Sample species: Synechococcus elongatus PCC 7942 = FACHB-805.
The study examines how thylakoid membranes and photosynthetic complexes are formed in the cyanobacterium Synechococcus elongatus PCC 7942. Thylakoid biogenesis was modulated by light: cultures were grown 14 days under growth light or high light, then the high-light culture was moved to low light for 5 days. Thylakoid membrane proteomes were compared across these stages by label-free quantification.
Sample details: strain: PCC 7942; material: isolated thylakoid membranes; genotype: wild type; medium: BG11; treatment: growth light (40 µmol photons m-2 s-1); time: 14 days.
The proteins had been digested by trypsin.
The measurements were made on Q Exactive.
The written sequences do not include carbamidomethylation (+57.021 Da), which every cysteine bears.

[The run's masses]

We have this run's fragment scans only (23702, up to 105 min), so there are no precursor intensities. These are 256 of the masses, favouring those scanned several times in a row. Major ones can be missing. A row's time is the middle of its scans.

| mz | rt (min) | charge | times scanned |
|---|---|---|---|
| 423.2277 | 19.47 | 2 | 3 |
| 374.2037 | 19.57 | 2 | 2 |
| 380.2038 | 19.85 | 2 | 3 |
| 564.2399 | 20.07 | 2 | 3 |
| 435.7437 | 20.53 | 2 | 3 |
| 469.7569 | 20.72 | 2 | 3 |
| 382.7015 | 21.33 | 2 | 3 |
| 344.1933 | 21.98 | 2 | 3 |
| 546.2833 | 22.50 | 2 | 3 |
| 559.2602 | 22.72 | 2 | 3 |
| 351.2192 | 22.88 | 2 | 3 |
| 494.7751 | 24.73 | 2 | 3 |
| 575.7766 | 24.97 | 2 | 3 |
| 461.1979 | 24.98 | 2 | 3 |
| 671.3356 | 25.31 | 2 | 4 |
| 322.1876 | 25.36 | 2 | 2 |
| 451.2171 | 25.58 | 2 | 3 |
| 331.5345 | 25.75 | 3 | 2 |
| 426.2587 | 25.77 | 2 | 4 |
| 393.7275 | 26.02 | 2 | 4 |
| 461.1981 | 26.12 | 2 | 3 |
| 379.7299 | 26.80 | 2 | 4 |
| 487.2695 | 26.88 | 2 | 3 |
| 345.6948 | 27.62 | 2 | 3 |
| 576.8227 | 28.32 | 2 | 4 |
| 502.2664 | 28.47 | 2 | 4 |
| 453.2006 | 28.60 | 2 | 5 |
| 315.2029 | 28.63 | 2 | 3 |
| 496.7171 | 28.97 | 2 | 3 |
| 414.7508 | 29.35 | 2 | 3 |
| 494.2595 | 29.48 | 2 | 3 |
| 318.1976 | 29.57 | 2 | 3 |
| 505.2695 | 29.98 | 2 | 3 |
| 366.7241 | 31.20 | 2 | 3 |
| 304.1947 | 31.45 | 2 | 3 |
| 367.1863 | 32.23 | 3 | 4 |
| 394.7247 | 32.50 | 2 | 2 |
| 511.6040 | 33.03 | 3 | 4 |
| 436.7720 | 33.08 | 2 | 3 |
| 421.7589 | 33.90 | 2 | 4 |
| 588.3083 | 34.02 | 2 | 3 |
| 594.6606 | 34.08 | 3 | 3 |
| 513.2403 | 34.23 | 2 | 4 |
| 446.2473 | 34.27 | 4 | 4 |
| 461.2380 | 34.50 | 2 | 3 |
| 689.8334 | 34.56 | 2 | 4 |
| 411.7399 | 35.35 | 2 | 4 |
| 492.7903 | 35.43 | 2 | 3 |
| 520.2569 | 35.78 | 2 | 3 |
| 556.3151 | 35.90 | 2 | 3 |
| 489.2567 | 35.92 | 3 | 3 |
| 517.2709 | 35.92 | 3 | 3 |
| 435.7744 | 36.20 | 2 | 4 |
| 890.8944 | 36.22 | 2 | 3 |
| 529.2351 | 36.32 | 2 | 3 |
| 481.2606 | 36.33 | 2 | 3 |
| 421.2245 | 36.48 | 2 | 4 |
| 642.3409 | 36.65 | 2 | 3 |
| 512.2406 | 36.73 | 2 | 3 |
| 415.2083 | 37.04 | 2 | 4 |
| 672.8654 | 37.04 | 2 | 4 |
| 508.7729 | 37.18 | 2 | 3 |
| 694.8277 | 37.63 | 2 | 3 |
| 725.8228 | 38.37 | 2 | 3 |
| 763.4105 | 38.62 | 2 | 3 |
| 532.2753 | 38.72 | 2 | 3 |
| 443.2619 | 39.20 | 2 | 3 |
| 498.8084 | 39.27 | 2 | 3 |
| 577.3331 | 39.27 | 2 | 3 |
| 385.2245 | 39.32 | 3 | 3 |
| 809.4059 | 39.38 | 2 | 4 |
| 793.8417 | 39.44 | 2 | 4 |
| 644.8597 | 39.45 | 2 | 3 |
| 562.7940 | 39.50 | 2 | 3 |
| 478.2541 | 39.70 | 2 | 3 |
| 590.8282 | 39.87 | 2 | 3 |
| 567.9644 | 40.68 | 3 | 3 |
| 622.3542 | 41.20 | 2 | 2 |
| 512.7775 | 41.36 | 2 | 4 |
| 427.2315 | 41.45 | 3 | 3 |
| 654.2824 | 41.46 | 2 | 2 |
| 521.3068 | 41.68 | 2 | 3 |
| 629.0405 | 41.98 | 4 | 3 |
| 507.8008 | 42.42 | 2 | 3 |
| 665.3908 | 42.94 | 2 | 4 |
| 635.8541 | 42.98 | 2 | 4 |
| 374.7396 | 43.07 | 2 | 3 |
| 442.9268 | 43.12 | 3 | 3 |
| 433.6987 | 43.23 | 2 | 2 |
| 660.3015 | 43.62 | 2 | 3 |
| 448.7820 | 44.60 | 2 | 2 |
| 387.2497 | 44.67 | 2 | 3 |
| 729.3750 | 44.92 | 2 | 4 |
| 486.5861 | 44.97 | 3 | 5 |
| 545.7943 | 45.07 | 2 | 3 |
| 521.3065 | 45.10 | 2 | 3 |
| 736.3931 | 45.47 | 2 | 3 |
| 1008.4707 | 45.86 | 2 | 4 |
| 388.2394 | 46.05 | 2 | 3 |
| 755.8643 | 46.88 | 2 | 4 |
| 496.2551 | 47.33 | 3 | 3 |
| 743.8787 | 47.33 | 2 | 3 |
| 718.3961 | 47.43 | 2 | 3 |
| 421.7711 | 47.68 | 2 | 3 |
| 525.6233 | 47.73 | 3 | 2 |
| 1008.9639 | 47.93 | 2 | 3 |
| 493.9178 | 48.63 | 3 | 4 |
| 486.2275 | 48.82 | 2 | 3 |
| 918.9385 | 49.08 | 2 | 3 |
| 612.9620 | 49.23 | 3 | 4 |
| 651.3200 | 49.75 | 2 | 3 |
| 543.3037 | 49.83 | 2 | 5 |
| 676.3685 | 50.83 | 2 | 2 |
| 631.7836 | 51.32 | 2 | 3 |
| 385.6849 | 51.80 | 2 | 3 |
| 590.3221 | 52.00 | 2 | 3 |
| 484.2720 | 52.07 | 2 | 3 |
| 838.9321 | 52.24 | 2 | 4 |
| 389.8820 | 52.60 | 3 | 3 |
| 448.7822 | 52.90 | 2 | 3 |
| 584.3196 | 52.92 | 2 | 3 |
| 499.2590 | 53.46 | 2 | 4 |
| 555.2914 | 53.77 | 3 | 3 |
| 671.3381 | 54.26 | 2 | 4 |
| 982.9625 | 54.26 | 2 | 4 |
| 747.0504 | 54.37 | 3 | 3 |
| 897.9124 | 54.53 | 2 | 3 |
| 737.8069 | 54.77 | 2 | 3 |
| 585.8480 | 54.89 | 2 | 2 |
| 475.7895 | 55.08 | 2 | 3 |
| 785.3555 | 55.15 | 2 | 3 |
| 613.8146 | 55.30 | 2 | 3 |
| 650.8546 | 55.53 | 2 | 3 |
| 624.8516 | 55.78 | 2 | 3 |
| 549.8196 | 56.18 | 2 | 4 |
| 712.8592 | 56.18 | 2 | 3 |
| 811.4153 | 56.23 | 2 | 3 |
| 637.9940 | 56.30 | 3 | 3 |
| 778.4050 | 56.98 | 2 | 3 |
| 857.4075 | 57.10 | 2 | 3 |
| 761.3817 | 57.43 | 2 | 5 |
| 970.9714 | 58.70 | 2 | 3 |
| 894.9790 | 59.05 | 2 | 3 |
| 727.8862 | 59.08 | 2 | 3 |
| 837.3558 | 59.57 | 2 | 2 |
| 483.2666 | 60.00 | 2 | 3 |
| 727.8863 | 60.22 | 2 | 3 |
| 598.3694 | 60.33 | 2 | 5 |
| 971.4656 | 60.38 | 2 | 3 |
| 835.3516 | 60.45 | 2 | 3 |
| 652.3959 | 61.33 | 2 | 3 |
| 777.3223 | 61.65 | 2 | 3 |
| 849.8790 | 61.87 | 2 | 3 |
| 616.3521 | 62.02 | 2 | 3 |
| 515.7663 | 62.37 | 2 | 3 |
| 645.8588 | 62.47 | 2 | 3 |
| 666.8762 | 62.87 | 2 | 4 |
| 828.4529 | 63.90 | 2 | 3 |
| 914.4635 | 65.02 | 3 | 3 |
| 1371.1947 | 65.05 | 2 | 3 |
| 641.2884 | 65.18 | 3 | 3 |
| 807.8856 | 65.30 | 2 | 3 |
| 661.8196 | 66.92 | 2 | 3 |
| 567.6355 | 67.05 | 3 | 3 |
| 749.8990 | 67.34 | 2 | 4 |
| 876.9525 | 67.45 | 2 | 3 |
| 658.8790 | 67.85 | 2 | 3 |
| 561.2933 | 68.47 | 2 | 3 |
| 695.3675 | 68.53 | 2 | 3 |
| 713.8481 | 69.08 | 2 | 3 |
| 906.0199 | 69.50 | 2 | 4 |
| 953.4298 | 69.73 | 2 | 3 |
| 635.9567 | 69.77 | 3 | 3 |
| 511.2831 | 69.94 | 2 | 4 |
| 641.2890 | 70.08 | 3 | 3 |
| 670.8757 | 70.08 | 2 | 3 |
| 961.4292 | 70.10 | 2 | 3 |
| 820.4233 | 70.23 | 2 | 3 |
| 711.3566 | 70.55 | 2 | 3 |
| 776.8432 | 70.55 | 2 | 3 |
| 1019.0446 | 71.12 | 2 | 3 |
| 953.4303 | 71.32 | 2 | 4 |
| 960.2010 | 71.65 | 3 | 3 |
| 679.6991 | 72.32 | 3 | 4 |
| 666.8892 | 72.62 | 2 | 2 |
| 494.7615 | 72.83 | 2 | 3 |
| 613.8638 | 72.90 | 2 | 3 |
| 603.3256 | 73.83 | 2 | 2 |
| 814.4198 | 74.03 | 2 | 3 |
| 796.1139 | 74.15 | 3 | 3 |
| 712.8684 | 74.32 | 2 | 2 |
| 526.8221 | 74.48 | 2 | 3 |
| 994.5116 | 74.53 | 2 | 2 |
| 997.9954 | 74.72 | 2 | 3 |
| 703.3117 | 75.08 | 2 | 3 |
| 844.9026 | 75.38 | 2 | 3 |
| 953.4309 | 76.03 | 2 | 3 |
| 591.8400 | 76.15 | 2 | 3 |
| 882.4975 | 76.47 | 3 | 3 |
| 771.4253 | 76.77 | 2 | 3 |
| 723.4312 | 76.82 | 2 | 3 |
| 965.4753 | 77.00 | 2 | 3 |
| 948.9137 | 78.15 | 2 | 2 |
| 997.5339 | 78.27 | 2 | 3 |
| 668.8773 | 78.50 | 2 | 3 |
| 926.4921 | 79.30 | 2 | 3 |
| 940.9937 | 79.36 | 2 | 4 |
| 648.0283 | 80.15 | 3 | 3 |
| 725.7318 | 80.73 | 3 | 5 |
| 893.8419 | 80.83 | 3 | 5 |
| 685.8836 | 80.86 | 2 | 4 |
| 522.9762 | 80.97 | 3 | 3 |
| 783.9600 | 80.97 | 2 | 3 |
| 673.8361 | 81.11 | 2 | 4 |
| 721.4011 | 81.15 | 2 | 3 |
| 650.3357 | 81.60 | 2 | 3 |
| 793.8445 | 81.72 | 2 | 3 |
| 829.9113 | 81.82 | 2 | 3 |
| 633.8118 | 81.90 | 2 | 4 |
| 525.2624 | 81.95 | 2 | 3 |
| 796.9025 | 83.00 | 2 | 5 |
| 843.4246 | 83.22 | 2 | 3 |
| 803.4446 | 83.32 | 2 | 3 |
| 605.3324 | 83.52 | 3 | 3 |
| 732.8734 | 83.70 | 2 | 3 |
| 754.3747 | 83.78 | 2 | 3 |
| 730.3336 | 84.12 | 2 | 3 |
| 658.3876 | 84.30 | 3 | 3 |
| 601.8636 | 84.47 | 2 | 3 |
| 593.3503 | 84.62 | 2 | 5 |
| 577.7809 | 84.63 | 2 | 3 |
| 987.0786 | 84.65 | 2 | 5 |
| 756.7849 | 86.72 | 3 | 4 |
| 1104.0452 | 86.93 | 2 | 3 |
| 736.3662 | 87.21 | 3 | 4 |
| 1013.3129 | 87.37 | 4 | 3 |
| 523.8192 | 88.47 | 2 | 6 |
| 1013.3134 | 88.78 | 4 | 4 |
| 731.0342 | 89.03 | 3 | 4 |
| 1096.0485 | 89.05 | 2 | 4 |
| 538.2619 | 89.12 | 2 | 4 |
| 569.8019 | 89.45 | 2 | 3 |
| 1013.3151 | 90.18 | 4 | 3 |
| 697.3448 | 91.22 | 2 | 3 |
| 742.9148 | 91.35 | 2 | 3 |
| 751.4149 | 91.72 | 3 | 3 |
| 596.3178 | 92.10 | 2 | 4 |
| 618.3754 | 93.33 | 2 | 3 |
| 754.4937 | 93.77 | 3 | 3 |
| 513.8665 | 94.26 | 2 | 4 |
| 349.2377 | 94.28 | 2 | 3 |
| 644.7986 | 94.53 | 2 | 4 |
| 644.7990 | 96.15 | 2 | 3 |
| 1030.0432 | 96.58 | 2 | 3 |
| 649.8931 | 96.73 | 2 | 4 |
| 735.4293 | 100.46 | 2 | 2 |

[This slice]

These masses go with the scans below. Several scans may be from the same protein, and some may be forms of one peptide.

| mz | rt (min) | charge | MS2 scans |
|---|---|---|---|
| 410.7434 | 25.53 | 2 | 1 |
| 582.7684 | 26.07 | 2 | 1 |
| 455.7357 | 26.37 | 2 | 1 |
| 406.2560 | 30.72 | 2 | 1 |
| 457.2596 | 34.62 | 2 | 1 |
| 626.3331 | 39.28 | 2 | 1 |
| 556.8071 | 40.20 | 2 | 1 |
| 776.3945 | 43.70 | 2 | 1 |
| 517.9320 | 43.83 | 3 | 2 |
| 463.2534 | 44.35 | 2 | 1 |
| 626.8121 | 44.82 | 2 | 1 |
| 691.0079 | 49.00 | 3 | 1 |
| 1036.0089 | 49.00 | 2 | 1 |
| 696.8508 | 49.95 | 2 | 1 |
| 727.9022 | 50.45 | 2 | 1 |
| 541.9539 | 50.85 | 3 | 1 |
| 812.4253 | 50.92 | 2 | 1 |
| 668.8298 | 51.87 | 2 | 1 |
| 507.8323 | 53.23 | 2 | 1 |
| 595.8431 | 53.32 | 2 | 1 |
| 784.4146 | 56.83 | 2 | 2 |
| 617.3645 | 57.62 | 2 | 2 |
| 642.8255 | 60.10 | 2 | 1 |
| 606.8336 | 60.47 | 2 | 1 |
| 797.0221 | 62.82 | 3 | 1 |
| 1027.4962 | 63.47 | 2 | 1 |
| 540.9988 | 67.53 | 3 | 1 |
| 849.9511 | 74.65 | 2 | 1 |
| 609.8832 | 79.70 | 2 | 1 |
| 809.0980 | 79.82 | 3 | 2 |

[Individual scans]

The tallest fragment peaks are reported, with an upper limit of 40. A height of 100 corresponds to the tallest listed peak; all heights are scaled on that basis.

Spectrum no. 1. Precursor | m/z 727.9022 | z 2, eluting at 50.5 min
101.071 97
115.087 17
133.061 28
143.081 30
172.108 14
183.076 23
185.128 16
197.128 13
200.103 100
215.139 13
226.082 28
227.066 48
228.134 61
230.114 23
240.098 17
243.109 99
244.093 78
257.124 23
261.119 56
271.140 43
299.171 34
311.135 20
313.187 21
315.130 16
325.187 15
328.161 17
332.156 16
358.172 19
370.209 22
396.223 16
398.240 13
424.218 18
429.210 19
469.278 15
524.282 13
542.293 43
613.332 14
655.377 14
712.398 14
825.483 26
ID: LTQQAIAVVQAAQN (99%)
Protein: Uncharacterized protein (Synpcc7942_0100, Q31S37)
Annotation: 133.061 is y1 | 261.119 is y2 | 332.156 is y3 | 215.139 is b2 | 542.293 is b5 | 655.377 is b6 | 825.483 is b8 | 243.109 is y2-H2O | 244.093 is y2-NH3 | 315.130 is y3-NH3 | 197.128 is b2-H2O | 325.187 is b3-H2O | 524.282 is b5-H2O | 271.140 is internal QAA | 299.171 is internal VQA | 313.187 is internal QAI | 328.161 is internal QQA | 358.172 is internal TQQ | 370.209 is internal VQAA | 398.240 is internal AVVQ | 429.210 is internal TQQA | 101.071 is Imm-Q

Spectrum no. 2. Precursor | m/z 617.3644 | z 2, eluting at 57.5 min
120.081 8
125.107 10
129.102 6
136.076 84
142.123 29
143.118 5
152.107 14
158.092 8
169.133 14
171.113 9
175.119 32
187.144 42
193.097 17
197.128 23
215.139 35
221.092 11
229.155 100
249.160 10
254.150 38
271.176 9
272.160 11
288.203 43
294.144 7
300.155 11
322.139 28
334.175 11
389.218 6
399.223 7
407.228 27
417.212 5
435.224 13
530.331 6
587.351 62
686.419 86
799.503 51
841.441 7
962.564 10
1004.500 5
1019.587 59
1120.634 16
ID: LTGYIVGLEIR (99%)
Protein: Uncharacterized protein (Synpcc7942_0100, Q31S37)
Annotation: 175.119 is y1 | 288.203 is y2 | 530.331 is y4 | 587.351 is y5 | 686.419 is y6 | 799.503 is y7 | 962.564 is y8 | 1019.587 is y9 | 1120.634 is y10 | 215.139 is b2 | 272.160 is b3 | 435.224 is b4 | 158.092 is y1-NH3 | 271.176 is y2-NH3 | 197.128 is b2-H2O | 254.150 is b3-H2O | 417.212 is b4-H2O | 187.144 is a2 | 407.228 is a4 | 143.118 is internal GL-CO | 171.113 is internal GL | 193.097 is internal GY-CO | 221.092 is internal GY | 300.155 is internal GLE | 322.139 is internal TGY | 334.175 is internal GYI | 399.223 is internal VGLE | 136.076 is Imm-Y

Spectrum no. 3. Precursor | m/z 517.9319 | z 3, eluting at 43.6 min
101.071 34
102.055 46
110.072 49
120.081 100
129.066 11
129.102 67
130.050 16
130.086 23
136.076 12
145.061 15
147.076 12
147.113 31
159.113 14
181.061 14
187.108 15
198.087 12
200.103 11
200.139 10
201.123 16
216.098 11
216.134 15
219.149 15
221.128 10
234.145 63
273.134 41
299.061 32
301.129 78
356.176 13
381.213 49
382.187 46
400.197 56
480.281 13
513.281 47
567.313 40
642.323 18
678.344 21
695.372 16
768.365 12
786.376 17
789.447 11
ID: HYVLESGAQSVFSK (99%)
Protein: Uncharacterized protein (Synpcc7942_0100, Q31S37)
Annotation: 147.113 is y1 | 234.145 is y2 | 381.213 is y3 | 480.281 is y4 | 567.313 is y5 | 695.372 is y6 | 301.129 is b2 | 400.197 is b3 | 513.281 is b4 | 642.323 is b5 | 786.376 is b7 | 129.102 is y1-H2O | 130.086 is y1-NH3 | 216.134 is y2-H2O | 678.344 is y6-NH3 | 382.187 is b3-H2O | 356.176 is b6-H2O²⁺ | 768.365 is b7-H2O | 273.134 is a2 | 129.066 is internal GA | 145.061 is internal SG | 159.113 is internal SV-CO | 187.108 is internal SV | 198.087 is internal QS-H2O | 200.103 is internal AQ | 216.098 is internal QS | 101.071 is Imm-Q | 102.055 is Imm-E | 110.072 is Imm-H | 120.081 is Imm-F | 136.076 is Imm-Y

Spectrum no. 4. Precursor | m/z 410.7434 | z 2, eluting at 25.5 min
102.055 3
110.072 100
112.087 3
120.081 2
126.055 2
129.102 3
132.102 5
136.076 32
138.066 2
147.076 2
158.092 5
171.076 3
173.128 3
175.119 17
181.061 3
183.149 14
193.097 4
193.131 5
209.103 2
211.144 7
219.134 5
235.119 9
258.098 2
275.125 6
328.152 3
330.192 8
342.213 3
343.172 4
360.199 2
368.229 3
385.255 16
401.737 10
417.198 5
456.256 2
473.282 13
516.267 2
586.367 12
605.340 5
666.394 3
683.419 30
ID: HPLLNAR (99%)
Protein: Dihydrolipoamide acetyltransferase component of pyruvate dehydrogenase complex (Synpcc7942_1068, Q31PC1)
Annotation: 175.119 is y1 | 360.199 is y3 | 473.282 is y4 | 586.367 is y5 | 683.419 is y6 | 342.213 is y6²⁺ | 235.119 is b2 | 158.092 is y1-NH3 | 343.172 is y3-NH3 | 456.256 is y4-NH3 | 666.394 is y6-NH3 | 330.192 is b3-H2O | 401.737 is parent-H2O²⁺ | 183.149 is internal PL-CO | 211.144 is internal PL | 110.072 is Imm-H | 112.087 is Imm-R-NH3

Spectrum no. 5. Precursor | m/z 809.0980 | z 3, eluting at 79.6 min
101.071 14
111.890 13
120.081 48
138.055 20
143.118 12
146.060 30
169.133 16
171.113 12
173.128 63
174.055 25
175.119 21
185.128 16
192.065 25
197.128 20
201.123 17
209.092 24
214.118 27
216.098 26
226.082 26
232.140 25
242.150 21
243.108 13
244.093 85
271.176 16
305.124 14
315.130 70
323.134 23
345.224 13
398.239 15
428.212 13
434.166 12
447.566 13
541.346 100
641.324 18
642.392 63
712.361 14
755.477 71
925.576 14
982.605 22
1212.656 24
ID: NEAINVAIAVAM(ox)DDGGLLTPVLGR (99%)
Protein: Dihydrolipoamide acetyltransferase component of pyruvate dehydrogenase complex (Synpcc7942_1068, Q31PC1)
Annotation: 175.119 is y1 | 232.140 is y2 | 345.224 is y3 | 541.346 is y5 | 271.176 is y5²⁺ | 642.392 is y6 | 755.477 is y7 | 925.576 is y9 | 982.605 is y10 | 1212.656 is y12 | 244.093 is b2 | 315.130 is b3 | 428.212 is b4 | 641.324 is b6 | 712.361 is b7 | 226.082 is b2-H2O | 216.098 is a2 | 143.118 is internal VA-CO | 169.133 is internal PV-CO | 171.113 is internal VA | 185.128 is internal AI | 197.128 is internal PV | 214.118 is internal NV | 242.150 is internal AVA | 398.239 is internal AINV

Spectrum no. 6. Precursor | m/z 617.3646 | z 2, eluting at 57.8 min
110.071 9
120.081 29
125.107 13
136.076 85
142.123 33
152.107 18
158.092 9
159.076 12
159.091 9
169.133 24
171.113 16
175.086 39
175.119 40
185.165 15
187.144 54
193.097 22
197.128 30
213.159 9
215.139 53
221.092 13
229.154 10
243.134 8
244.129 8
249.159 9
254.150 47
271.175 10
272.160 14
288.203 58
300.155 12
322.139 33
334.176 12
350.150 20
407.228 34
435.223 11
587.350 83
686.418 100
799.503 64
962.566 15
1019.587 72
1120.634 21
The same precursor as scan 2 and at about the same time. The peaks in common include that scan's y1, y2, y5, y6, y7, y8, y9 and y10.
ID: LTGYIVGLEIR (99%)
Protein: Uncharacterized protein (Synpcc7942_0100, Q31S37)
Annotation: 175.119 is y1 | 288.203 is y2 | 587.350 is y5 | 686.418 is y6 | 799.503 is y7 | 962.566 is y8 | 1019.587 is y9 | 1120.634 is y10 | 215.139 is b2 | 272.160 is b3 | 435.223 is b4 | 158.092 is y1-NH3 | 271.175 is y2-NH3 | 197.128 is b2-H2O | 254.150 is b3-H2O | 187.144 is a2 | 407.228 is a4 | 159.076 is internal TG | 171.113 is internal GL | 185.165 is internal IV-CO | 193.097 is internal GY-CO | 213.159 is internal IV | 221.092 is internal GY | 243.134 is internal LE | 300.155 is internal GLE | 322.139 is internal TGY | 334.176 is internal GYI | 136.076 is Imm-Y

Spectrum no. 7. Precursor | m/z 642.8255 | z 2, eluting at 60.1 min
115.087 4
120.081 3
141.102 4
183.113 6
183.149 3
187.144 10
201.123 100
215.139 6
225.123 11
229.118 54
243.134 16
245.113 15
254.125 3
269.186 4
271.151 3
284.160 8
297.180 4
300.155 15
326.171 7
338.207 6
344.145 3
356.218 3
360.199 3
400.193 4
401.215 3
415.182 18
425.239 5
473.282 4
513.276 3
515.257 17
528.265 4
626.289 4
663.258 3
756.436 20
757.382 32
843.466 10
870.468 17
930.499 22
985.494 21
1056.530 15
ID: DLADLIENRPE (99%)
Protein: Dihydrolipoamide acetyltransferase component of pyruvate dehydrogenase complex (Synpcc7942_1068, Q31PC1)
Annotation: 245.113 is y2 | 401.215 is y3 | 515.257 is y4 | 757.382 is y6 | 870.468 is y7 | 985.494 is y8 | 1056.530 is y9 | 229.118 is b2 | 300.155 is b3 | 415.182 is b4 | 528.265 is b5 | 626.289 is y5-H2O | 201.123 is a2 | 215.139 is internal IE-CO | 225.123 is internal IE-H2O | 243.134 is internal IE | 271.151 is internal NR | 338.207 is internal LIE-H2O | 356.218 is internal LIE | 400.193 is internal ENR | 513.276 is internal IENR

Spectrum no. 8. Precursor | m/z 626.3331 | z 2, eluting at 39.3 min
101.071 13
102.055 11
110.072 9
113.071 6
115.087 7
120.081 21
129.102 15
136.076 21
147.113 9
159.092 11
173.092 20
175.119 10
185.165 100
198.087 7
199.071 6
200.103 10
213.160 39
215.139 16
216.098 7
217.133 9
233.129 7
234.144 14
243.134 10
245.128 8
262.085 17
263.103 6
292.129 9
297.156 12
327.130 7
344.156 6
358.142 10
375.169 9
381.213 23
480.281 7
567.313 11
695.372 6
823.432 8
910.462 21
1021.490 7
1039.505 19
Relative to scan 3, this peptide measures about 300.12 Da lighter. Shared peaks include scan 3's y1, y2, y3, y4, y5 and y6. Moved by the same mass: scan 3's b4 to 213.160 (b2 here).
ID: VLESGAQSVFSK (99%)
Protein: Uncharacterized protein (Synpcc7942_0100, Q31S37)
Annotation: 147.113 is y1 | 234.144 is y2 | 381.213 is y3 | 480.281 is y4 | 567.313 is y5 | 695.372 is y6 | 823.432 is y8 | 910.462 is y9 | 1039.505 is y10 | 213.160 is b2 | 129.102 is y1-H2O | 1021.490 is y10-H2O | 185.165 is a2 | 198.087 is internal QS-H2O | 200.103 is internal AQ | 215.139 is internal LE-CO | 216.098 is internal QS | 243.134 is internal LE | 344.156 is internal SGAQ | 101.071 is Imm-Q | 102.055 is Imm-E | 120.081 is Imm-F

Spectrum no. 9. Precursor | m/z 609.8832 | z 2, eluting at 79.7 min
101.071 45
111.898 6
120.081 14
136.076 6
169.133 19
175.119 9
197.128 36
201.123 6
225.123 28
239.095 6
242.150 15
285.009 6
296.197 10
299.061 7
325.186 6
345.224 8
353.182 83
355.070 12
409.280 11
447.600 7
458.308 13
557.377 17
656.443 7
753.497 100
ID: (pyro)-QLQLPVVLVAR (99%)
Protein: ATP-dependent dethiobiotin synthetase BioD (bioD, Q31SA7)
Annotation: 175.119 is y1 | 345.224 is y3 | 458.308 is y4 | 557.377 is y5 | 656.443 is y6 | 753.497 is y7 | 225.123 is b2 | 353.182 is b3 | 197.128 is a2 | 325.186 is a3 | 242.150 is internal LQ | 296.197 is internal PVV | 409.280 is internal LPVV | 101.071 is Imm-Q

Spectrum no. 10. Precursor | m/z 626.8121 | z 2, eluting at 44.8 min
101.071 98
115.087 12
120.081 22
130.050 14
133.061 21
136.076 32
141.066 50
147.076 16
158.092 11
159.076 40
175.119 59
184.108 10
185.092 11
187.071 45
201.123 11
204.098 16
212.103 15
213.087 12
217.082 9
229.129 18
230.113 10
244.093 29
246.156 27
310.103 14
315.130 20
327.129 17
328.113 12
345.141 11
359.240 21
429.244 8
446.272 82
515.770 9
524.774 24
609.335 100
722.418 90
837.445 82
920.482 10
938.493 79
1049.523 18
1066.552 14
ID: ADQTDLYSLAR (99%)
Protein: Dihydrolipoamide acetyltransferase component of pyruvate dehydrogenase complex (Synpcc7942_1068, Q31PC1)
Annotation: 175.119 is y1 | 246.156 is y2 | 359.240 is y3 | 446.272 is y4 | 609.335 is y5 | 722.418 is y6 | 837.445 is y7 | 938.493 is y8 | 1066.552 is y9 | 187.071 is b2 | 315.130 is b3 | 158.092 is y1-NH3 | 229.129 is y2-NH3 | 429.244 is y4-NH3 | 920.482 is y8-H2O | 1049.523 is y9-NH3 | 524.774 is y9-H2O²⁺ | 159.076 is a2 | 201.123 is internal SL | 212.103 is internal QT-H2O | 217.082 is internal TD | 230.113 is internal QT | 244.093 is internal DQ | 327.129 is internal DQT-H2O | 345.141 is internal DQT | 101.071 is Imm-Q | 136.076 is Imm-Y

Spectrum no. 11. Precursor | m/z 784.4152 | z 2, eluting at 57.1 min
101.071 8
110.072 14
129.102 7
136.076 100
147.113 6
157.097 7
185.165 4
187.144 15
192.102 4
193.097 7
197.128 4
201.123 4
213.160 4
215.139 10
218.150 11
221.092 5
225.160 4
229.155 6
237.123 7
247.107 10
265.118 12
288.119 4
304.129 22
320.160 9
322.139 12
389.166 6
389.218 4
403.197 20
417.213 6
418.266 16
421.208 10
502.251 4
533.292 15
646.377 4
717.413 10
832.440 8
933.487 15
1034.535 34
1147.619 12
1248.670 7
ID: VGYTITTDAIDSLAK (99%)
Protein: Dihydrolipoamide acetyltransferase component of pyruvate dehydrogenase complex (Synpcc7942_1068, Q31PC1)
Annotation: 147.113 is y1 | 218.150 is y2 | 418.266 is y4 | 533.292 is y5 | 646.377 is y6 | 717.413 is y7 | 832.440 is y8 | 933.487 is y9 | 1034.535 is y10 | 1147.619 is y11 | 1248.670 is y12 | 157.097 is b2 | 320.160 is b3 | 421.208 is b4 | 201.123 is y2-NH3 | 403.197 is b4-H2O | 129.102 is a2 | 187.144 is internal TI-CO | 193.097 is internal GY-CO | 197.128 is internal TI-H2O | 215.139 is internal TI | 221.092 is internal GY | 237.123 is internal YT-CO | 247.107 is internal YT-H2O | 265.118 is internal YT | 288.119 is internal TDA | 304.129 is internal GYT-H2O | 322.139 is internal GYT | 389.166 is internal TTDA | 136.076 is Imm-Y

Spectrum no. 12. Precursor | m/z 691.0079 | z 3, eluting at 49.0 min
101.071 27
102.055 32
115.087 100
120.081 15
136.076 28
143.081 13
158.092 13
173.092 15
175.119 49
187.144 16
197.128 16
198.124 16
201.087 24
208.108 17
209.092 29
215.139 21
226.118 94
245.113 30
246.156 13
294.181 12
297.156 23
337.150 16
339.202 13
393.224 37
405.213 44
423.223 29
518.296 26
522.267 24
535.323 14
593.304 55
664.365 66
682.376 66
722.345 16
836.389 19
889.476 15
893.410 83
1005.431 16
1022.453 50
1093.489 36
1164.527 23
ID: QPITLEPQAAEGNEAEFAR (99%)
Protein: Uncharacterized protein (Synpcc7942_0100, Q31S37)
Annotation: 175.119 is y1 | 246.156 is y2 | 393.224 is y3 | 522.267 is y4 | 593.304 is y5 | 297.156 is y5²⁺ | 722.345 is y6 | 836.389 is y7 | 893.410 is y8 | 1022.453 is y9 | 1093.489 is y10 | 1164.527 is y11 | 226.118 is b2 | 339.202 is b3 | 682.376 is b6 | 158.092 is y1-NH3 | 1005.431 is y9-NH3 | 208.108 is b2-H2O | 209.092 is b2-NH3 | 423.223 is b4-NH3 | 535.323 is b5-H2O | 664.365 is b6-H2O | 889.476 is b8-H2O | 101.071 is a1 | 198.124 is a2 | 115.087 is internal AA-CO | 143.081 is internal AA | 173.092 is internal AE-CO | 187.144 is internal IT-CO | 197.128 is internal IT-H2O | 201.087 is internal AE | 215.139 is internal IT | 102.055 is Imm-E | 120.081 is Imm-F

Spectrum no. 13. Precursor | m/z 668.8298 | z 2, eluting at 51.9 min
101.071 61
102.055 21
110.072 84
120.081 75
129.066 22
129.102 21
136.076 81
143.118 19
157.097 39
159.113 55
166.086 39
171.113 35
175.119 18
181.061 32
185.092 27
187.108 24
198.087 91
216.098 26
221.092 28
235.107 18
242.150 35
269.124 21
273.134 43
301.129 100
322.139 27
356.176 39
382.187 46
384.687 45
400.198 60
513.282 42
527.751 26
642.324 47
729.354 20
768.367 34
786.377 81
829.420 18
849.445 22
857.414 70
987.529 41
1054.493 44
Against scan 3, this peptide measures about 215.13 Da lighter. Recurring here: scan 3's b2, b3, b4, b5 and b7. Shifted by that mass: scan 3's y3 to 166.086 (y1 here).
ID: HYVLESGAQSVF (99%)
Protein: Uncharacterized protein (Synpcc7942_0100, Q31S37)
Annotation: 166.086 is y1 | 301.129 is b2 | 400.198 is b3 | 513.282 is b4 | 642.324 is b5 | 729.354 is b6 | 786.377 is b7 | 857.414 is b8 | 382.187 is b3-H2O | 356.176 is b6-H2O²⁺ | 768.367 is b7-H2O | 384.687 is b7-H2O²⁺ | 1054.493 is b10-H2O | 527.751 is b10-H2O²⁺ | 273.134 is a2 | 829.420 is a8 | 129.066 is internal GA | 159.113 is internal SV-CO | 187.108 is internal SV | 198.087 is internal QS-H2O | 216.098 is internal QS | 101.071 is Imm-Q | 102.055 is Imm-E | 110.072 is Imm-H | 120.081 is Imm-F | 136.076 is Imm-Y

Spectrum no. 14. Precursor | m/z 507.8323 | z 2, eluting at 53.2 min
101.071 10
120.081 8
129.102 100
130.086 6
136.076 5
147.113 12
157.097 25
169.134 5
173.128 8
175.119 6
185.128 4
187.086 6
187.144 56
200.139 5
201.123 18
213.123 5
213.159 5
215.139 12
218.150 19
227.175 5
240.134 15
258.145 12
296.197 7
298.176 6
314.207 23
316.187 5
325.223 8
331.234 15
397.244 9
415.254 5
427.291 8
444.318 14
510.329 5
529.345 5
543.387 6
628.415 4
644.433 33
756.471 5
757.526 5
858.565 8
ID: GVTITVLLAK (99%)
Protein: Dihydrolipoamide acetyltransferase component of pyruvate dehydrogenase complex (Synpcc7942_1068, Q31PC1)
Annotation: 147.113 is y1 | 218.150 is y2 | 331.234 is y3 | 444.318 is y4 | 543.387 is y5 | 644.433 is y6 | 858.565 is y8 | 157.097 is b2 | 258.145 is b3 | 130.086 is y1-NH3 | 200.139 is y2-H2O | 201.123 is y2-NH3 | 314.207 is y3-NH3 | 427.291 is y4-NH3 | 240.134 is b3-H2O | 129.102 is a2 | 185.128 is internal LA | 187.144 is internal TI-CO | 213.159 is internal VL | 215.139 is internal TI | 227.175 is internal LL | 298.176 is internal TIT-H2O | 316.187 is internal TIT | 415.254 is internal VTIT

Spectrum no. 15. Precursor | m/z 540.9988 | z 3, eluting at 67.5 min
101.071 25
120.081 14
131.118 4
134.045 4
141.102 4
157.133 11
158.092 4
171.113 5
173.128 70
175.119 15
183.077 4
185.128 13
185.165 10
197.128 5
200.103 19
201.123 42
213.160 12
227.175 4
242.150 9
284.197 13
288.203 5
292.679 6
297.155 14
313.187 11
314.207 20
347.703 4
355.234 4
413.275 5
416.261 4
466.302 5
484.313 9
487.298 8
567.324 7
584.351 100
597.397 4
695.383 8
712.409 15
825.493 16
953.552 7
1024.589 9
ID: SLLVAIAQLQPAQLR (99%)
Protein: Uncharacterized protein (Synpcc7942_0100, Q31S37)
Annotation: 175.119 is y1 | 288.203 is y2 | 416.261 is y3 | 487.298 is y4 | 584.351 is y5 | 292.679 is y5²⁺ | 712.409 is y6 | 825.493 is y7 | 953.552 is y8 | 1024.589 is y9 | 201.123 is b2 | 314.207 is b3 | 413.275 is b4 | 484.313 is b5 | 597.397 is b6 | 158.092 is y1-NH3 | 567.324 is y5-NH3 | 695.383 is y6-NH3 | 466.302 is b5-H2O | 173.128 is a2 | 157.133 is internal AI-CO | 171.113 is internal VA | 185.128 is internal AI | 185.165 is internal LV-CO | 200.103 is internal AQ | 213.160 is internal LV | 227.175 is internal LL | 242.150 is internal QL | 284.197 is internal LVA | 297.155 is internal QPA | 313.187 is internal IAQ | 355.234 is internal VAIA | 101.071 is Imm-Q

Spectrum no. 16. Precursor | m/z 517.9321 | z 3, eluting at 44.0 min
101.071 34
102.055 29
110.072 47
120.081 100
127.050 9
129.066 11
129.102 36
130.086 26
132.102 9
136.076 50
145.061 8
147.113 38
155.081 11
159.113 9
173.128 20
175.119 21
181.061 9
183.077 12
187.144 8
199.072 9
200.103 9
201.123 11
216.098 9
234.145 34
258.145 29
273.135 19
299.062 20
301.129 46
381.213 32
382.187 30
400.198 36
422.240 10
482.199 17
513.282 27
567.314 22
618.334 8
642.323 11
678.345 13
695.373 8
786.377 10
Same precursor as scan 3 and at about the same time. Shared peaks include that scan's b4, b5, b7, y1, y2, y3, y5 and y6.
ID: HYVLESGAQSVFSK (99%)
Protein: Uncharacterized protein (Synpcc7942_0100, Q31S37)
Annotation: 147.113 is y1 | 234.145 is y2 | 381.213 is y3 | 567.314 is y5 | 695.373 is y6 | 301.129 is b2 | 400.198 is b3 | 513.282 is b4 | 642.323 is b5 | 786.377 is b7 | 129.102 is y1-H2O | 130.086 is y1-NH3 | 678.345 is y6-NH3 | 382.187 is b3-H2O | 273.135 is a2 | 127.050 is internal SG-H2O | 129.066 is internal GA | 145.061 is internal SG | 200.103 is internal AQ | 216.098 is internal QS | 101.071 is Imm-Q | 102.055 is Imm-E | 110.072 is Imm-H | 120.081 is Imm-F | 136.076 is Imm-Y

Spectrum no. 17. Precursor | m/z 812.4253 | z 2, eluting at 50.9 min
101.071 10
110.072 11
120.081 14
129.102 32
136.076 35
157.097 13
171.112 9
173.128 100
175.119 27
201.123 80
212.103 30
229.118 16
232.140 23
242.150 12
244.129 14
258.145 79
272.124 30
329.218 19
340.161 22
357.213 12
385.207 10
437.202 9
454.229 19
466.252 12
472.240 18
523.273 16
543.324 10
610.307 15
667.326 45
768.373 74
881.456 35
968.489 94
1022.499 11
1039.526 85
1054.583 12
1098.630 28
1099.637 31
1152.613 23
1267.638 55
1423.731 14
ID: SLGVDLASLTGSGPHGR (99%)
Protein: Dihydrolipoamide acetyltransferase component of pyruvate dehydrogenase complex (Synpcc7942_1068, Q31PC1)
Annotation: 175.119 is y1 | 232.140 is y2 | 466.252 is y4 | 523.273 is y5 | 610.307 is y6 | 667.326 is y7 | 768.373 is y8 | 881.456 is y9 | 968.489 is y10 | 1039.526 is y11 | 1152.613 is y12 | 1267.638 is y13 | 1423.731 is y15 | 201.123 is b2 | 258.145 is b3 | 357.213 is b4 | 472.240 is b5 | 1022.499 is y11-NH3 | 454.229 is b5-H2O | 173.128 is a2 | 329.218 is a4 | 129.102 is internal GV-CO | 157.097 is internal GV | 171.112 is internal LG | 229.118 is internal DL | 272.124 is internal GVD | 385.207 is internal LGVD | 110.072 is Imm-H

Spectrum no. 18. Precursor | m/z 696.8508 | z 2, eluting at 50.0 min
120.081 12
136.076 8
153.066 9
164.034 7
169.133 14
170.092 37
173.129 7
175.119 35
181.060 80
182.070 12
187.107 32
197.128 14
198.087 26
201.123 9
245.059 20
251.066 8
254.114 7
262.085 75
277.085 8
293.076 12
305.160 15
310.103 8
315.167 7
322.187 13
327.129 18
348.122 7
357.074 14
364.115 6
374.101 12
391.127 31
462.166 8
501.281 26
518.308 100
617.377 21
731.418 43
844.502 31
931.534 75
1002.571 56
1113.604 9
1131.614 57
ID: NM(ox)EASLNVPVFR (99%)
Protein: Dihydrolipoamide acetyltransferase component of pyruvate dehydrogenase complex (Synpcc7942_1068, Q31PC1)
Annotation: 175.119 is y1 | 322.187 is y2 | 518.308 is y4 | 617.377 is y5 | 731.418 is y6 | 844.502 is y7 | 931.534 is y8 | 1002.571 is y9 | 1131.614 is y10 | 262.085 is b2 | 391.127 is b3 | 462.166 is b4 | 305.160 is y2-NH3 | 501.281 is y4-NH3 | 1113.604 is y10-H2O | 198.087 is b2-CH4SO | 245.059 is b2-NH3 | 327.129 is b3-CH4SO | 374.101 is b3-NH3 | 169.133 is internal VP-CO | 173.129 is internal SL-CO | 197.128 is internal VP | 201.123 is internal SL | 277.085 is internal M(ox)E | 315.167 is internal SLN | 348.122 is internal M(ox)EA | 120.081 is Imm-F

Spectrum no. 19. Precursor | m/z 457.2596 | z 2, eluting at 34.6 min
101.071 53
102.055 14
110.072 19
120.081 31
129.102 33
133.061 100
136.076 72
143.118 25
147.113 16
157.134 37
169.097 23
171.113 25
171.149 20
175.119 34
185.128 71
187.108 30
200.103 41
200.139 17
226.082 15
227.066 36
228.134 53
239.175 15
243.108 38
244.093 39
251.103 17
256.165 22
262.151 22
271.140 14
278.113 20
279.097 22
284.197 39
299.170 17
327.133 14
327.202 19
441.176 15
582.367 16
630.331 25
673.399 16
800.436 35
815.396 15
ID: IAVVQAAQN (98%)
Protein: Uncharacterized protein (Synpcc7942_0100, Q31S37)
Annotation: 133.061 is y1 | 630.331 is y6 | 800.436 is y8 | 185.128 is b2 | 284.197 is b3 | 582.367 is b6 | 243.108 is y2-H2O | 244.093 is y2-NH3 | 157.134 is a2 | 271.140 is internal QAA | 299.170 is internal VQA | 327.202 is internal VVQ | 101.071 is Imm-Q

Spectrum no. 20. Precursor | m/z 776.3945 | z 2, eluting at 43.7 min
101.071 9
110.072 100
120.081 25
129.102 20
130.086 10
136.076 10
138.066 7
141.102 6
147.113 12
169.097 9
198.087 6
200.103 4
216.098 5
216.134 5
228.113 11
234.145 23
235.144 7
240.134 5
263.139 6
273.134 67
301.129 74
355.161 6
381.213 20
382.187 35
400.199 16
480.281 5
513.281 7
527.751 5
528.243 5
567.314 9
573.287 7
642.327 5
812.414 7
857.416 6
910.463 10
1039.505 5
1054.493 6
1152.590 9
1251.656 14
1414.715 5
Same neutral mass as scan 16, in a different charge state and at about the same time. The peaks in common include scan 16's b2, b3, b4, b5, y1, y2, y3 and y5.
ID: HYVLESGAQSVFSK (99%)
Protein: Uncharacterized protein (Synpcc7942_0100, Q31S37)
Annotation: 147.113 is y1 | 234.145 is y2 | 381.213 is y3 | 480.281 is y4 | 567.314 is y5 | 910.463 is y9 | 1039.505 is y10 | 1152.590 is y11 | 1251.656 is y12 | 1414.715 is y13 | 301.129 is b2 | 400.199 is b3 | 513.281 is b4 | 642.327 is b5 | 857.416 is b8 | 129.102 is y1-H2O | 130.086 is y1-NH3 | 216.134 is y2-H2O | 382.187 is b3-H2O | 1054.493 is b10-H2O | 527.751 is b10-H2O²⁺ | 528.243 is b10-NH3²⁺ | 273.134 is a2 | 198.087 is internal QS-H2O | 200.103 is internal AQ | 216.098 is internal QS | 235.144 is internal YV-CO | 263.139 is internal YV | 101.071 is Imm-Q | 110.072 is Imm-H | 120.081 is Imm-F | 136.076 is Imm-Y

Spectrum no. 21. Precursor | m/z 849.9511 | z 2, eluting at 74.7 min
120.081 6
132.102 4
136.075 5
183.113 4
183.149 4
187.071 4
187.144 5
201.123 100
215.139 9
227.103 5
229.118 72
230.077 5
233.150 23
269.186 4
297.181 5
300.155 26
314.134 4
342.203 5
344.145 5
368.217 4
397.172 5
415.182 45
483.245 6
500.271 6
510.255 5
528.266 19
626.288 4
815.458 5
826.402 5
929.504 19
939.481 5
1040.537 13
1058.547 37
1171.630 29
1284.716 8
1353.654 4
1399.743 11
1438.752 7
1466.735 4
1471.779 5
Relative to scan 7, this peptide measures about 414.25 Da heavier. Shared peaks include that scan's b2, b3, b4 and b5. Moved by the same mass: that scan's y3 to 815.458 (y7 here), y4 to 929.504 (y8 here), y6 to 1171.630 (y10 here), y7 to 1284.716 (y11 here), y8 to 1399.743 (y12 here).
ID: DLADLIENRPESLTL (99%)
Protein: Dihydrolipoamide acetyltransferase component of pyruvate dehydrogenase complex (Synpcc7942_1068, Q31PC1)
Annotation: 132.102 is y1 | 233.150 is y2 | 815.458 is y7 | 929.504 is y8 | 1058.547 is y9 | 1171.630 is y10 | 1284.716 is y11 | 1399.743 is y12 | 229.118 is b2 | 300.155 is b3 | 415.182 is b4 | 528.266 is b5 | 1040.537 is b9 | 1353.654 is b12 | 215.139 is y2-H2O | 397.172 is b4-H2O | 510.255 is b5-H2O | 201.123 is a2 | 500.271 is a5 | 187.071 is internal AD | 227.103 is internal PE | 314.134 is internal PES | 342.203 is internal DLI

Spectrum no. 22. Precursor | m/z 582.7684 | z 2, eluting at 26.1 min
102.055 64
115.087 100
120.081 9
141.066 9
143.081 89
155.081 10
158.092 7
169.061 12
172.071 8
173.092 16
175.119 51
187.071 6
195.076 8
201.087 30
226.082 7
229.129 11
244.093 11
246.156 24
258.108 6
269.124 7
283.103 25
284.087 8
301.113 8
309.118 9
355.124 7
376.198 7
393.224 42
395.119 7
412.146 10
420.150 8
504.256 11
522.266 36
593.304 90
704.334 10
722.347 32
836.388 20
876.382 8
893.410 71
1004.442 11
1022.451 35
Against scan 12, this peptide measures about 906.48 Da lighter. Shared peaks include scan 12's y2, y3, y4, y5, y6, y7, y8 and y9.
ID: AAEGNEAEFAR (99%)
Protein: Uncharacterized protein (Synpcc7942_0100, Q31S37)
Annotation: 175.119 is y1 | 246.156 is y2 | 393.224 is y3 | 522.266 is y4 | 593.304 is y5 | 722.347 is y6 | 836.388 is y7 | 893.410 is y8 | 1022.451 is y9 | 143.081 is b2 | 158.092 is y1-NH3 | 229.129 is y2-NH3 | 376.198 is y3-NH3 | 504.256 is y4-H2O | 704.334 is y6-H2O | 876.382 is y8-NH3 | 1004.442 is y9-H2O | 115.087 is a2 | 169.061 is internal EG-H2O | 172.071 is internal GN | 173.092 is internal AE-CO | 187.071 is internal EG | 201.087 is internal AE | 226.082 is internal NE-H2O | 244.093 is internal NE | 258.108 is internal AEG | 283.103 is internal EGN-H2O | 301.113 is internal EGN | 102.055 is Imm-E | 120.081 is Imm-F

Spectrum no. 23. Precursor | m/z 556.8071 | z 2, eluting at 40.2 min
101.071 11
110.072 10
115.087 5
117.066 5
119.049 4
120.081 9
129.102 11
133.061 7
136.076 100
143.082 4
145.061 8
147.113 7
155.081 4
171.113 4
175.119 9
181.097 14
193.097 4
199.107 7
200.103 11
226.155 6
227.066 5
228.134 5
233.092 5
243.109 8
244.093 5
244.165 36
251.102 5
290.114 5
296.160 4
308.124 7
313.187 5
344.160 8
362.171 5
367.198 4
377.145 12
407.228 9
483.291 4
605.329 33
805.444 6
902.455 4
Against scan 1, this peptide measures about 342.19 Da lighter. Shared peaks include that scan's y1. Moved by the same mass: scan 1's b5 to 200.103 (b2 here), b6 to 313.187 (b3 here), b8 to 483.291 (b5 here).
ID: QAIAVVQAAQN (60%); alternatively something else (40%)
Protein: Uncharacterized protein (Synpcc7942_0100, Q31S37), if the peptide is right
Annotation: 133.061 is y1 | 200.103 is b2 | 313.187 is b3 | 483.291 is b5 | 243.109 is y2-H2O | 244.093 is y2-NH3 | 296.160 is b3-NH3 | 367.198 is b4-NH3 | 101.071 is a1

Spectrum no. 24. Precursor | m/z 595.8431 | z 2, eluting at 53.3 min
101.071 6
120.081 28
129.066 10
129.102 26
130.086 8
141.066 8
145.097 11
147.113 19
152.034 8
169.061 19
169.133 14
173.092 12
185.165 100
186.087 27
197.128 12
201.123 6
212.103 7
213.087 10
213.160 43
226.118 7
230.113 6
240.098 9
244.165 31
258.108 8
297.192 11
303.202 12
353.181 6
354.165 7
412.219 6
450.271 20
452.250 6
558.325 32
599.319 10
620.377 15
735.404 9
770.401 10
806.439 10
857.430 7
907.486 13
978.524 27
ID: LVATADGLFGVK (99%)
Protein: Dihydrolipoamide acetyltransferase component of pyruvate dehydrogenase complex (Synpcc7942_1068, Q31PC1)
Annotation: 147.113 is y1 | 303.202 is y3 | 450.271 is y4 | 620.377 is y6 | 735.404 is y7 | 806.439 is y8 | 907.486 is y9 | 978.524 is y10 | 213.160 is b2 | 129.102 is y1-H2O | 130.086 is y1-NH3 | 185.165 is a2 | 145.097 is internal AT-CO | 173.092 is internal AT | 120.081 is Imm-F

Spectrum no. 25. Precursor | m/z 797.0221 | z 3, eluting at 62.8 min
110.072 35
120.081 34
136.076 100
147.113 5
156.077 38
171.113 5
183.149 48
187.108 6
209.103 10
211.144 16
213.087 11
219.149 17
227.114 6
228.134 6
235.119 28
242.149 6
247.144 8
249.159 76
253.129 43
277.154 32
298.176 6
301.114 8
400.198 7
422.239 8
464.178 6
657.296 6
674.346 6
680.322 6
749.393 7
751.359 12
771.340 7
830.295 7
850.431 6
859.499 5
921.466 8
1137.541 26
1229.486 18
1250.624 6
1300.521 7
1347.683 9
ID: LYINGEYVHAPWDDNSDFPH (90%)
Protein: Uncharacterized protein (Synpcc7942_0100, Q31S37)
Annotation: 156.077 is y1 | 253.129 is y2 | 400.198 is y3 | 1229.486 is y10 | 1300.521 is y11 | 277.154 is b2 | 235.119 is y2-H2O | 249.159 is a2 | 209.103 is internal HA | 228.134 is internal IN | 301.114 is internal NGE | 464.178 is internal NGEY | 110.072 is Imm-H | 120.081 is Imm-F | 136.076 is Imm-Y

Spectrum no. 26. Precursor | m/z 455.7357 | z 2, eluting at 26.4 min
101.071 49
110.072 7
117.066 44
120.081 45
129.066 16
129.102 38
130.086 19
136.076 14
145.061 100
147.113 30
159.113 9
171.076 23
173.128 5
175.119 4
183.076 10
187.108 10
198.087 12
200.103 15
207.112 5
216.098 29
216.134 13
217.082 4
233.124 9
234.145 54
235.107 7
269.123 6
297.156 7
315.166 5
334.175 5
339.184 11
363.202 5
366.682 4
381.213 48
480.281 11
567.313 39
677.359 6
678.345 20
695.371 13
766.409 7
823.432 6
Against scan 8, the neutral mass is about 341.19 Da lighter. The peaks in common include that scan's y1, y2, y3, y4, y5, y6 and y8.
ID: SGAQSVFSK (99%)
Protein: Uncharacterized protein (Synpcc7942_0100, Q31S37)
Annotation: 147.113 is y1 | 234.145 is y2 | 381.213 is y3 | 480.281 is y4 | 567.313 is y5 | 695.371 is y6 | 766.409 is y7 | 823.432 is y8 | 145.061 is b2 | 216.098 is b3 | 129.102 is y1-H2O | 130.086 is y1-NH3 | 216.134 is y2-H2O | 363.202 is y3-H2O | 677.359 is y6-H2O | 678.345 is y6-NH3 | 339.184 is y6-H2O²⁺ | 198.087 is b3-H2O | 117.066 is a2 | 129.066 is internal GA | 159.113 is internal SV-CO | 187.108 is internal SV | 200.103 is internal AQ | 207.112 is internal FS-CO | 235.107 is internal FS | 297.156 is internal QSV-H2O | 315.166 is internal QSV | 334.175 is internal SVF | 101.071 is Imm-Q | 120.081 is Imm-F

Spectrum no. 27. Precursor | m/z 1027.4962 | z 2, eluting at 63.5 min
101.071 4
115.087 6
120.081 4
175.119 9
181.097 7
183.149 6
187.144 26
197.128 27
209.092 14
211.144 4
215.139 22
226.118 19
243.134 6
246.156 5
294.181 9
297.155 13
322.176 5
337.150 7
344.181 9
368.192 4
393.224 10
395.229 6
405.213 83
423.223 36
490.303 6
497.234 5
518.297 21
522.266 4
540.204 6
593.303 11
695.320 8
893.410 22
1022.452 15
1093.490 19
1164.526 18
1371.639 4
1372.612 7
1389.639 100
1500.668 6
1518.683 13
Relative to scan 12, this peptide measures about 17.02 Da lighter. Shared peaks include scan 12's y2, y3, y4, y5, y8, y9, y10 and y11. Moved by the same mass: that scan's b2 to 209.092, b3 to 322.176.
ID: (pyro)-QPITLEPQAAEGNEAEFAR (99%)
Protein: Uncharacterized protein (Synpcc7942_0100, Q31S37)
Annotation: 175.119 is y1 | 246.156 is y2 | 393.224 is y3 | 522.266 is y4 | 593.303 is y5 | 893.410 is y8 | 1022.452 is y9 | 1093.490 is y10 | 1164.526 is y11 | 1389.639 is y13 | 695.320 is y13²⁺ | 1518.683 is y14 | 209.092 is b2 | 322.176 is b3 | 423.223 is b4 | 1371.639 is y13-H2O | 1372.612 is y13-NH3 | 1500.668 is y14-H2O | 405.213 is b4-H2O | 518.297 is b5-H2O | 181.097 is a2 | 294.181 is a3 | 395.229 is a4 | 183.149 is internal PI-CO | 187.144 is internal IT-CO | 197.128 is internal IT-H2O | 211.144 is internal PI | 215.139 is internal IT | 226.118 is internal PQ | 243.134 is internal LE | 297.155 is internal PQA | 344.181 is internal TLE | 368.192 is internal PQAA | 497.234 is internal PQAAE | 101.071 is Imm-Q | 120.081 is Imm-F

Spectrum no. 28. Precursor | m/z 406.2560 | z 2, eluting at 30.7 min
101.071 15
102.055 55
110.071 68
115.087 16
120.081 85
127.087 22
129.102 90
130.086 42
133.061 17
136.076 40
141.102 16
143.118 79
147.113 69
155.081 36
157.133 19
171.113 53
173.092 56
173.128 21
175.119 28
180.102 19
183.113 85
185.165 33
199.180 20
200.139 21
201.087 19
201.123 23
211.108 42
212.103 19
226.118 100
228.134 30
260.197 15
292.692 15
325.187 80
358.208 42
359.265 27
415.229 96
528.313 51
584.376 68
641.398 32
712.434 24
ID: LNPQVLK (98%)
Protein: ATP-dependent dethiobiotin synthetase BioD (bioD, Q31SA7)
Annotation: 147.113 is y1 | 260.197 is y2 | 359.265 is y3 | 584.376 is y5 | 292.692 is y5²⁺ | 228.134 is b2 | 325.187 is b3 | 129.102 is y1-H2O | 130.086 is y1-NH3 | 211.108 is b2-NH3 | 200.139 is a2 | 101.071 is Imm-Q

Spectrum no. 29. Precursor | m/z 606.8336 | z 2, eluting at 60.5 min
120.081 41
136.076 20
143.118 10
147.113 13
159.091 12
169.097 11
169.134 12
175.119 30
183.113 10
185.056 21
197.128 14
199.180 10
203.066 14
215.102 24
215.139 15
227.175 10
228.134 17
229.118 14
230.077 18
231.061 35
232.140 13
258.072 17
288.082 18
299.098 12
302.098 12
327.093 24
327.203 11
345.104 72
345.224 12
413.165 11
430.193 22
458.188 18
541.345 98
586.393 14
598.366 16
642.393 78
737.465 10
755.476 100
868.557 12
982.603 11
Compared with scan 5, the neutral mass is about 1212.62 Da lighter. Recurring here: that scan's y1, y2, y3, y5, y6, y7 and y10.
ID: DDGGLLTPVLGR (99%)
Protein: Dihydrolipoamide acetyltransferase component of pyruvate dehydrogenase complex (Synpcc7942_1068, Q31PC1)
Annotation: 175.119 is y1 | 232.140 is y2 | 345.224 is y3 | 541.345 is y5 | 642.393 is y6 | 755.476 is y7 | 868.557 is y8 | 982.603 is y10 | 231.061 is b2 | 288.082 is b3 | 345.104 is b4 | 458.188 is b5 | 737.465 is y7-H2O | 327.093 is b4-H2O | 203.066 is a2 | 430.193 is a5 | 169.134 is internal PV-CO | 197.128 is internal PV | 199.180 is internal LL-CO | 215.139 is internal LT | 227.175 is internal LL | 228.134 is internal GGL | 230.077 is internal DGG

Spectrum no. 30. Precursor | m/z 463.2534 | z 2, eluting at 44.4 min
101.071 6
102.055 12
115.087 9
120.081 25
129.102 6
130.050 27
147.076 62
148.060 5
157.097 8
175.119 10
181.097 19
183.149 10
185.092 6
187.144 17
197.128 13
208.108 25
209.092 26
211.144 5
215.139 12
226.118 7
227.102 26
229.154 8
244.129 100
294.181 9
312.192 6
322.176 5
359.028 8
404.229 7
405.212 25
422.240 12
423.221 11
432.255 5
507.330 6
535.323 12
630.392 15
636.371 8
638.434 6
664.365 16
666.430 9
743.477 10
ID: QPITLEPQ (60%); alternatively something else (40%)
Protein: Uncharacterized protein (Synpcc7942_0100, Q31S37), if the peptide is right
Annotation: 147.076 is y1 | 244.129 is y2 | 226.118 is b2 | 130.050 is y1-NH3 | 227.102 is y2-NH3 | 208.108 is b2-H2O | 209.092 is b2-NH3 | 322.176 is b3-NH3 | 422.240 is b4-H2O | 423.221 is b4-NH3 | 535.323 is b5-H2O | 664.365 is b6-H2O | 101.071 is a1 | 183.149 is internal PI-CO | 187.144 is internal IT-CO | 197.128 is internal IT-H2O | 211.144 is internal PI | 215.139 is internal IT | 294.181 is internal PIT-H2O | 312.192 is internal PIT | 102.055 is Imm-E

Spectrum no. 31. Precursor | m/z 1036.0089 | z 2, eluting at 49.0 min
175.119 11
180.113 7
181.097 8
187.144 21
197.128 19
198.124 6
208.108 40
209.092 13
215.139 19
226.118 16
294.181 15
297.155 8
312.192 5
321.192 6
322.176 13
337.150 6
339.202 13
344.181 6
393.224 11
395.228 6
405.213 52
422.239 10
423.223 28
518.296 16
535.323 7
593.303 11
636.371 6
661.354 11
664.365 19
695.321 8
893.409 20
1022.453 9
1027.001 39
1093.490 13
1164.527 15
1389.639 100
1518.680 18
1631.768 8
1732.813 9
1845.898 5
The same neutral mass as scan 12, at another charge and at about the same time. Recurring here: that scan's b3, y1, y3, y5, y8, y9, y10 and y11.
ID: QPITLEPQAAEGNEAEFAR (99%)
Protein: Uncharacterized protein (Synpcc7942_0100, Q31S37)
Annotation: 175.119 is y1 | 393.224 is y3 | 593.303 is y5 | 893.409 is y8 | 1022.453 is y9 | 1093.490 is y10 | 1164.527 is y11 | 1389.639 is y13 | 695.321 is y13²⁺ | 1518.680 is y14 | 1631.768 is y15 | 1732.813 is y16 | 1845.898 is y17 | 226.118 is b2 | 339.202 is b3 | 208.108 is b2-H2O | 209.092 is b2-NH3 | 321.192 is b3-H2O | 322.176 is b3-NH3 | 422.239 is b4-H2O | 423.223 is b4-NH3 | 535.323 is b5-H2O | 664.365 is b6-H2O | 198.124 is a2 | 1027.001 is parent-H2O²⁺ | 187.144 is internal IT-CO | 197.128 is internal IT-H2O | 215.139 is internal IT | 294.181 is internal PIT-H2O | 297.155 is internal PQA | 312.192 is internal PIT | 344.181 is internal TLE

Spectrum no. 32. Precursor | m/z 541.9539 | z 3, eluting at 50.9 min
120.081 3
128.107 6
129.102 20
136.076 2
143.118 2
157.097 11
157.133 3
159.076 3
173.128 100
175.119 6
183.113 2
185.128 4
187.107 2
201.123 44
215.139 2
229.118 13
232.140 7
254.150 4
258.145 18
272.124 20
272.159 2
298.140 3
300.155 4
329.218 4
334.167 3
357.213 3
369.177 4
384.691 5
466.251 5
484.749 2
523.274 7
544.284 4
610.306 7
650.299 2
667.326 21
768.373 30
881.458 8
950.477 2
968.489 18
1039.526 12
Same neutral mass as scan 17, at another charge and at about the same time. The peaks in common include scan 17's y4, y5, y6, y7, y8, y9, y10 and y11.
ID: SLGVDLASLTGSGPHGR (99%)
Protein: Dihydrolipoamide acetyltransferase component of pyruvate dehydrogenase complex (Synpcc7942_1068, Q31PC1)
Annotation: 175.119 is y1 | 232.140 is y2 | 466.251 is y4 | 523.274 is y5 | 610.306 is y6 | 667.326 is y7 | 334.167 is y7²⁺ | 768.373 is y8 | 384.691 is y8²⁺ | 881.458 is y9 | 968.489 is y10 | 484.749 is y10²⁺ | 1039.526 is y11 | 201.123 is b2 | 258.145 is b3 | 357.213 is b4 | 650.299 is y7-NH3 | 950.477 is y10-H2O | 183.113 is b2-H2O | 173.128 is a2 | 329.218 is a4 | 129.102 is internal GV-CO | 157.097 is internal GV | 157.133 is internal LA-CO | 159.076 is internal AS | 185.128 is internal LA | 215.139 is internal LT | 229.118 is internal DL | 254.150 is internal LAS-H2O | 272.124 is internal GVD | 272.159 is internal LAS | 300.155 is internal DLA

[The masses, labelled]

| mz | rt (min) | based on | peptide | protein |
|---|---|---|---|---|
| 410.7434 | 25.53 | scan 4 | HPLLNAR | Dihydrolipoamide acetyltransferase component of pyruvate dehydrogenase complex (Q31PC1) |
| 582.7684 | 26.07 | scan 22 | AAEGNEAEFAR | Uncharacterized protein (Q31S37) |
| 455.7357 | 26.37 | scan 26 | SGAQSVFSK | Uncharacterized protein (Q31S37) |
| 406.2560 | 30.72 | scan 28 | LNPQVLK | bioD |
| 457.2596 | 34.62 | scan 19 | IAVVQAAQN | Uncharacterized protein (Q31S37) |
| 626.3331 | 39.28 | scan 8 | VLESGAQSVFSK | Uncharacterized protein (Q31S37) |
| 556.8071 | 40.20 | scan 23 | QAIAVVQAAQN (uncertain) | Uncharacterized protein (Q31S37), if the peptide is right |
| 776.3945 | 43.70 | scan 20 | HYVLESGAQSVFSK | Uncharacterized protein (Q31S37) |
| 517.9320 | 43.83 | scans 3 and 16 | HYVLESGAQSVFSK | Uncharacterized protein (Q31S37) |
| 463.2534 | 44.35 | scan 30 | QPITLEPQ (uncertain) | Uncharacterized protein (Q31S37), if the peptide is right |
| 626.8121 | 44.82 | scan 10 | ADQTDLYSLAR | Dihydrolipoamide acetyltransferase component of pyruvate dehydrogenase complex (Q31PC1) |
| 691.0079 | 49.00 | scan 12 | QPITLEPQAAEGNEAEFAR | Uncharacterized protein (Q31S37) |
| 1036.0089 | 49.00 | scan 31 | QPITLEPQAAEGNEAEFAR | Uncharacterized protein (Q31S37) |
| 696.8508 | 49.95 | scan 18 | NM(ox)EASLNVPVFR | Dihydrolipoamide acetyltransferase component of pyruvate dehydrogenase complex (Q31PC1) |
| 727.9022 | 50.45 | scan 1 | LTQQAIAVVQAAQN | Uncharacterized protein (Q31S37) |
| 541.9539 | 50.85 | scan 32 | SLGVDLASLTGSGPHGR | Dihydrolipoamide acetyltransferase component of pyruvate dehydrogenase complex (Q31PC1) |
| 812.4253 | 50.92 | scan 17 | SLGVDLASLTGSGPHGR | Dihydrolipoamide acetyltransferase component of pyruvate dehydrogenase complex (Q31PC1) |
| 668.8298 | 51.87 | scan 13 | HYVLESGAQSVF | Uncharacterized protein (Q31S37) |
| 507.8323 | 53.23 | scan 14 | GVTITVLLAK | Dihydrolipoamide acetyltransferase component of pyruvate dehydrogenase complex (Q31PC1) |
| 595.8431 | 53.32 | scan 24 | LVATADGLFGVK | Dihydrolipoamide acetyltransferase component of pyruvate dehydrogenase complex (Q31PC1) |
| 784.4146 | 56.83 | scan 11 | VGYTITTDAIDSLAK | Dihydrolipoamide acetyltransferase component of pyruvate dehydrogenase complex (Q31PC1) |
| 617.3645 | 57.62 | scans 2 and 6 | LTGYIVGLEIR | Uncharacterized protein (Q31S37) |
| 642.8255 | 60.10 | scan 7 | DLADLIENRPE | Dihydrolipoamide acetyltransferase component of pyruvate dehydrogenase complex (Q31PC1) |
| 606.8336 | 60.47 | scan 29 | DDGGLLTPVLGR | Dihydrolipoamide acetyltransferase component of pyruvate dehydrogenase complex (Q31PC1) |
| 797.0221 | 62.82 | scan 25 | LYINGEYVHAPWDDNSDFPH | Uncharacterized protein (Q31S37) |
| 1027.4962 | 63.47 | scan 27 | (pyro)-QPITLEPQAAEGNEAEFAR | Uncharacterized protein (Q31S37) |
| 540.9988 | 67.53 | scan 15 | SLLVAIAQLQPAQLR | Uncharacterized protein (Q31S37) |
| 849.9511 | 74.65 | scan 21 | DLADLIENRPESLTL | Dihydrolipoamide acetyltransferase component of pyruvate dehydrogenase complex (Q31PC1) |
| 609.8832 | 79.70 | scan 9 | (pyro)-QLQLPVVLVAR | bioD |
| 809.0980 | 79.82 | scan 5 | NEAINVAIAVAM(ox)DDGGLLTPVLGR | Dihydrolipoamide acetyltransferase component of pyruvate dehydrogenase complex (Q31PC1) |

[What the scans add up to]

- Scans 1, 2, 3, 6, 8, 12, 13, 15, 16, 19, 20, 22, 25, 26, 27 and 31: 11 peptides of Uncharacterized protein (Synpcc7942_0100, Q31S37). These scans cover residues 72-82 and 103-184 of its 184 residues. Scans 23 and 30 may belong here too.
- Scans 4, 5, 7, 10, 11, 14, 17, 18, 21, 24, 29 and 32: 11 peptides of Dihydrolipoamide acetyltransferase component of pyruvate dehydrogenase complex (Synpcc7942_1068, Q31PC1). These scans cover residues 142-158, 224-250, 256-265, 274-280, 289-323, 381-392 and 417-431 of its 431 residues.
- Scans 9 and 28: 2 peptides of ATP-dependent dethiobiotin synthetase BioD (bioD, Q31SA7). These scans cover residues 127-137 and 195-201 of its 210 residues.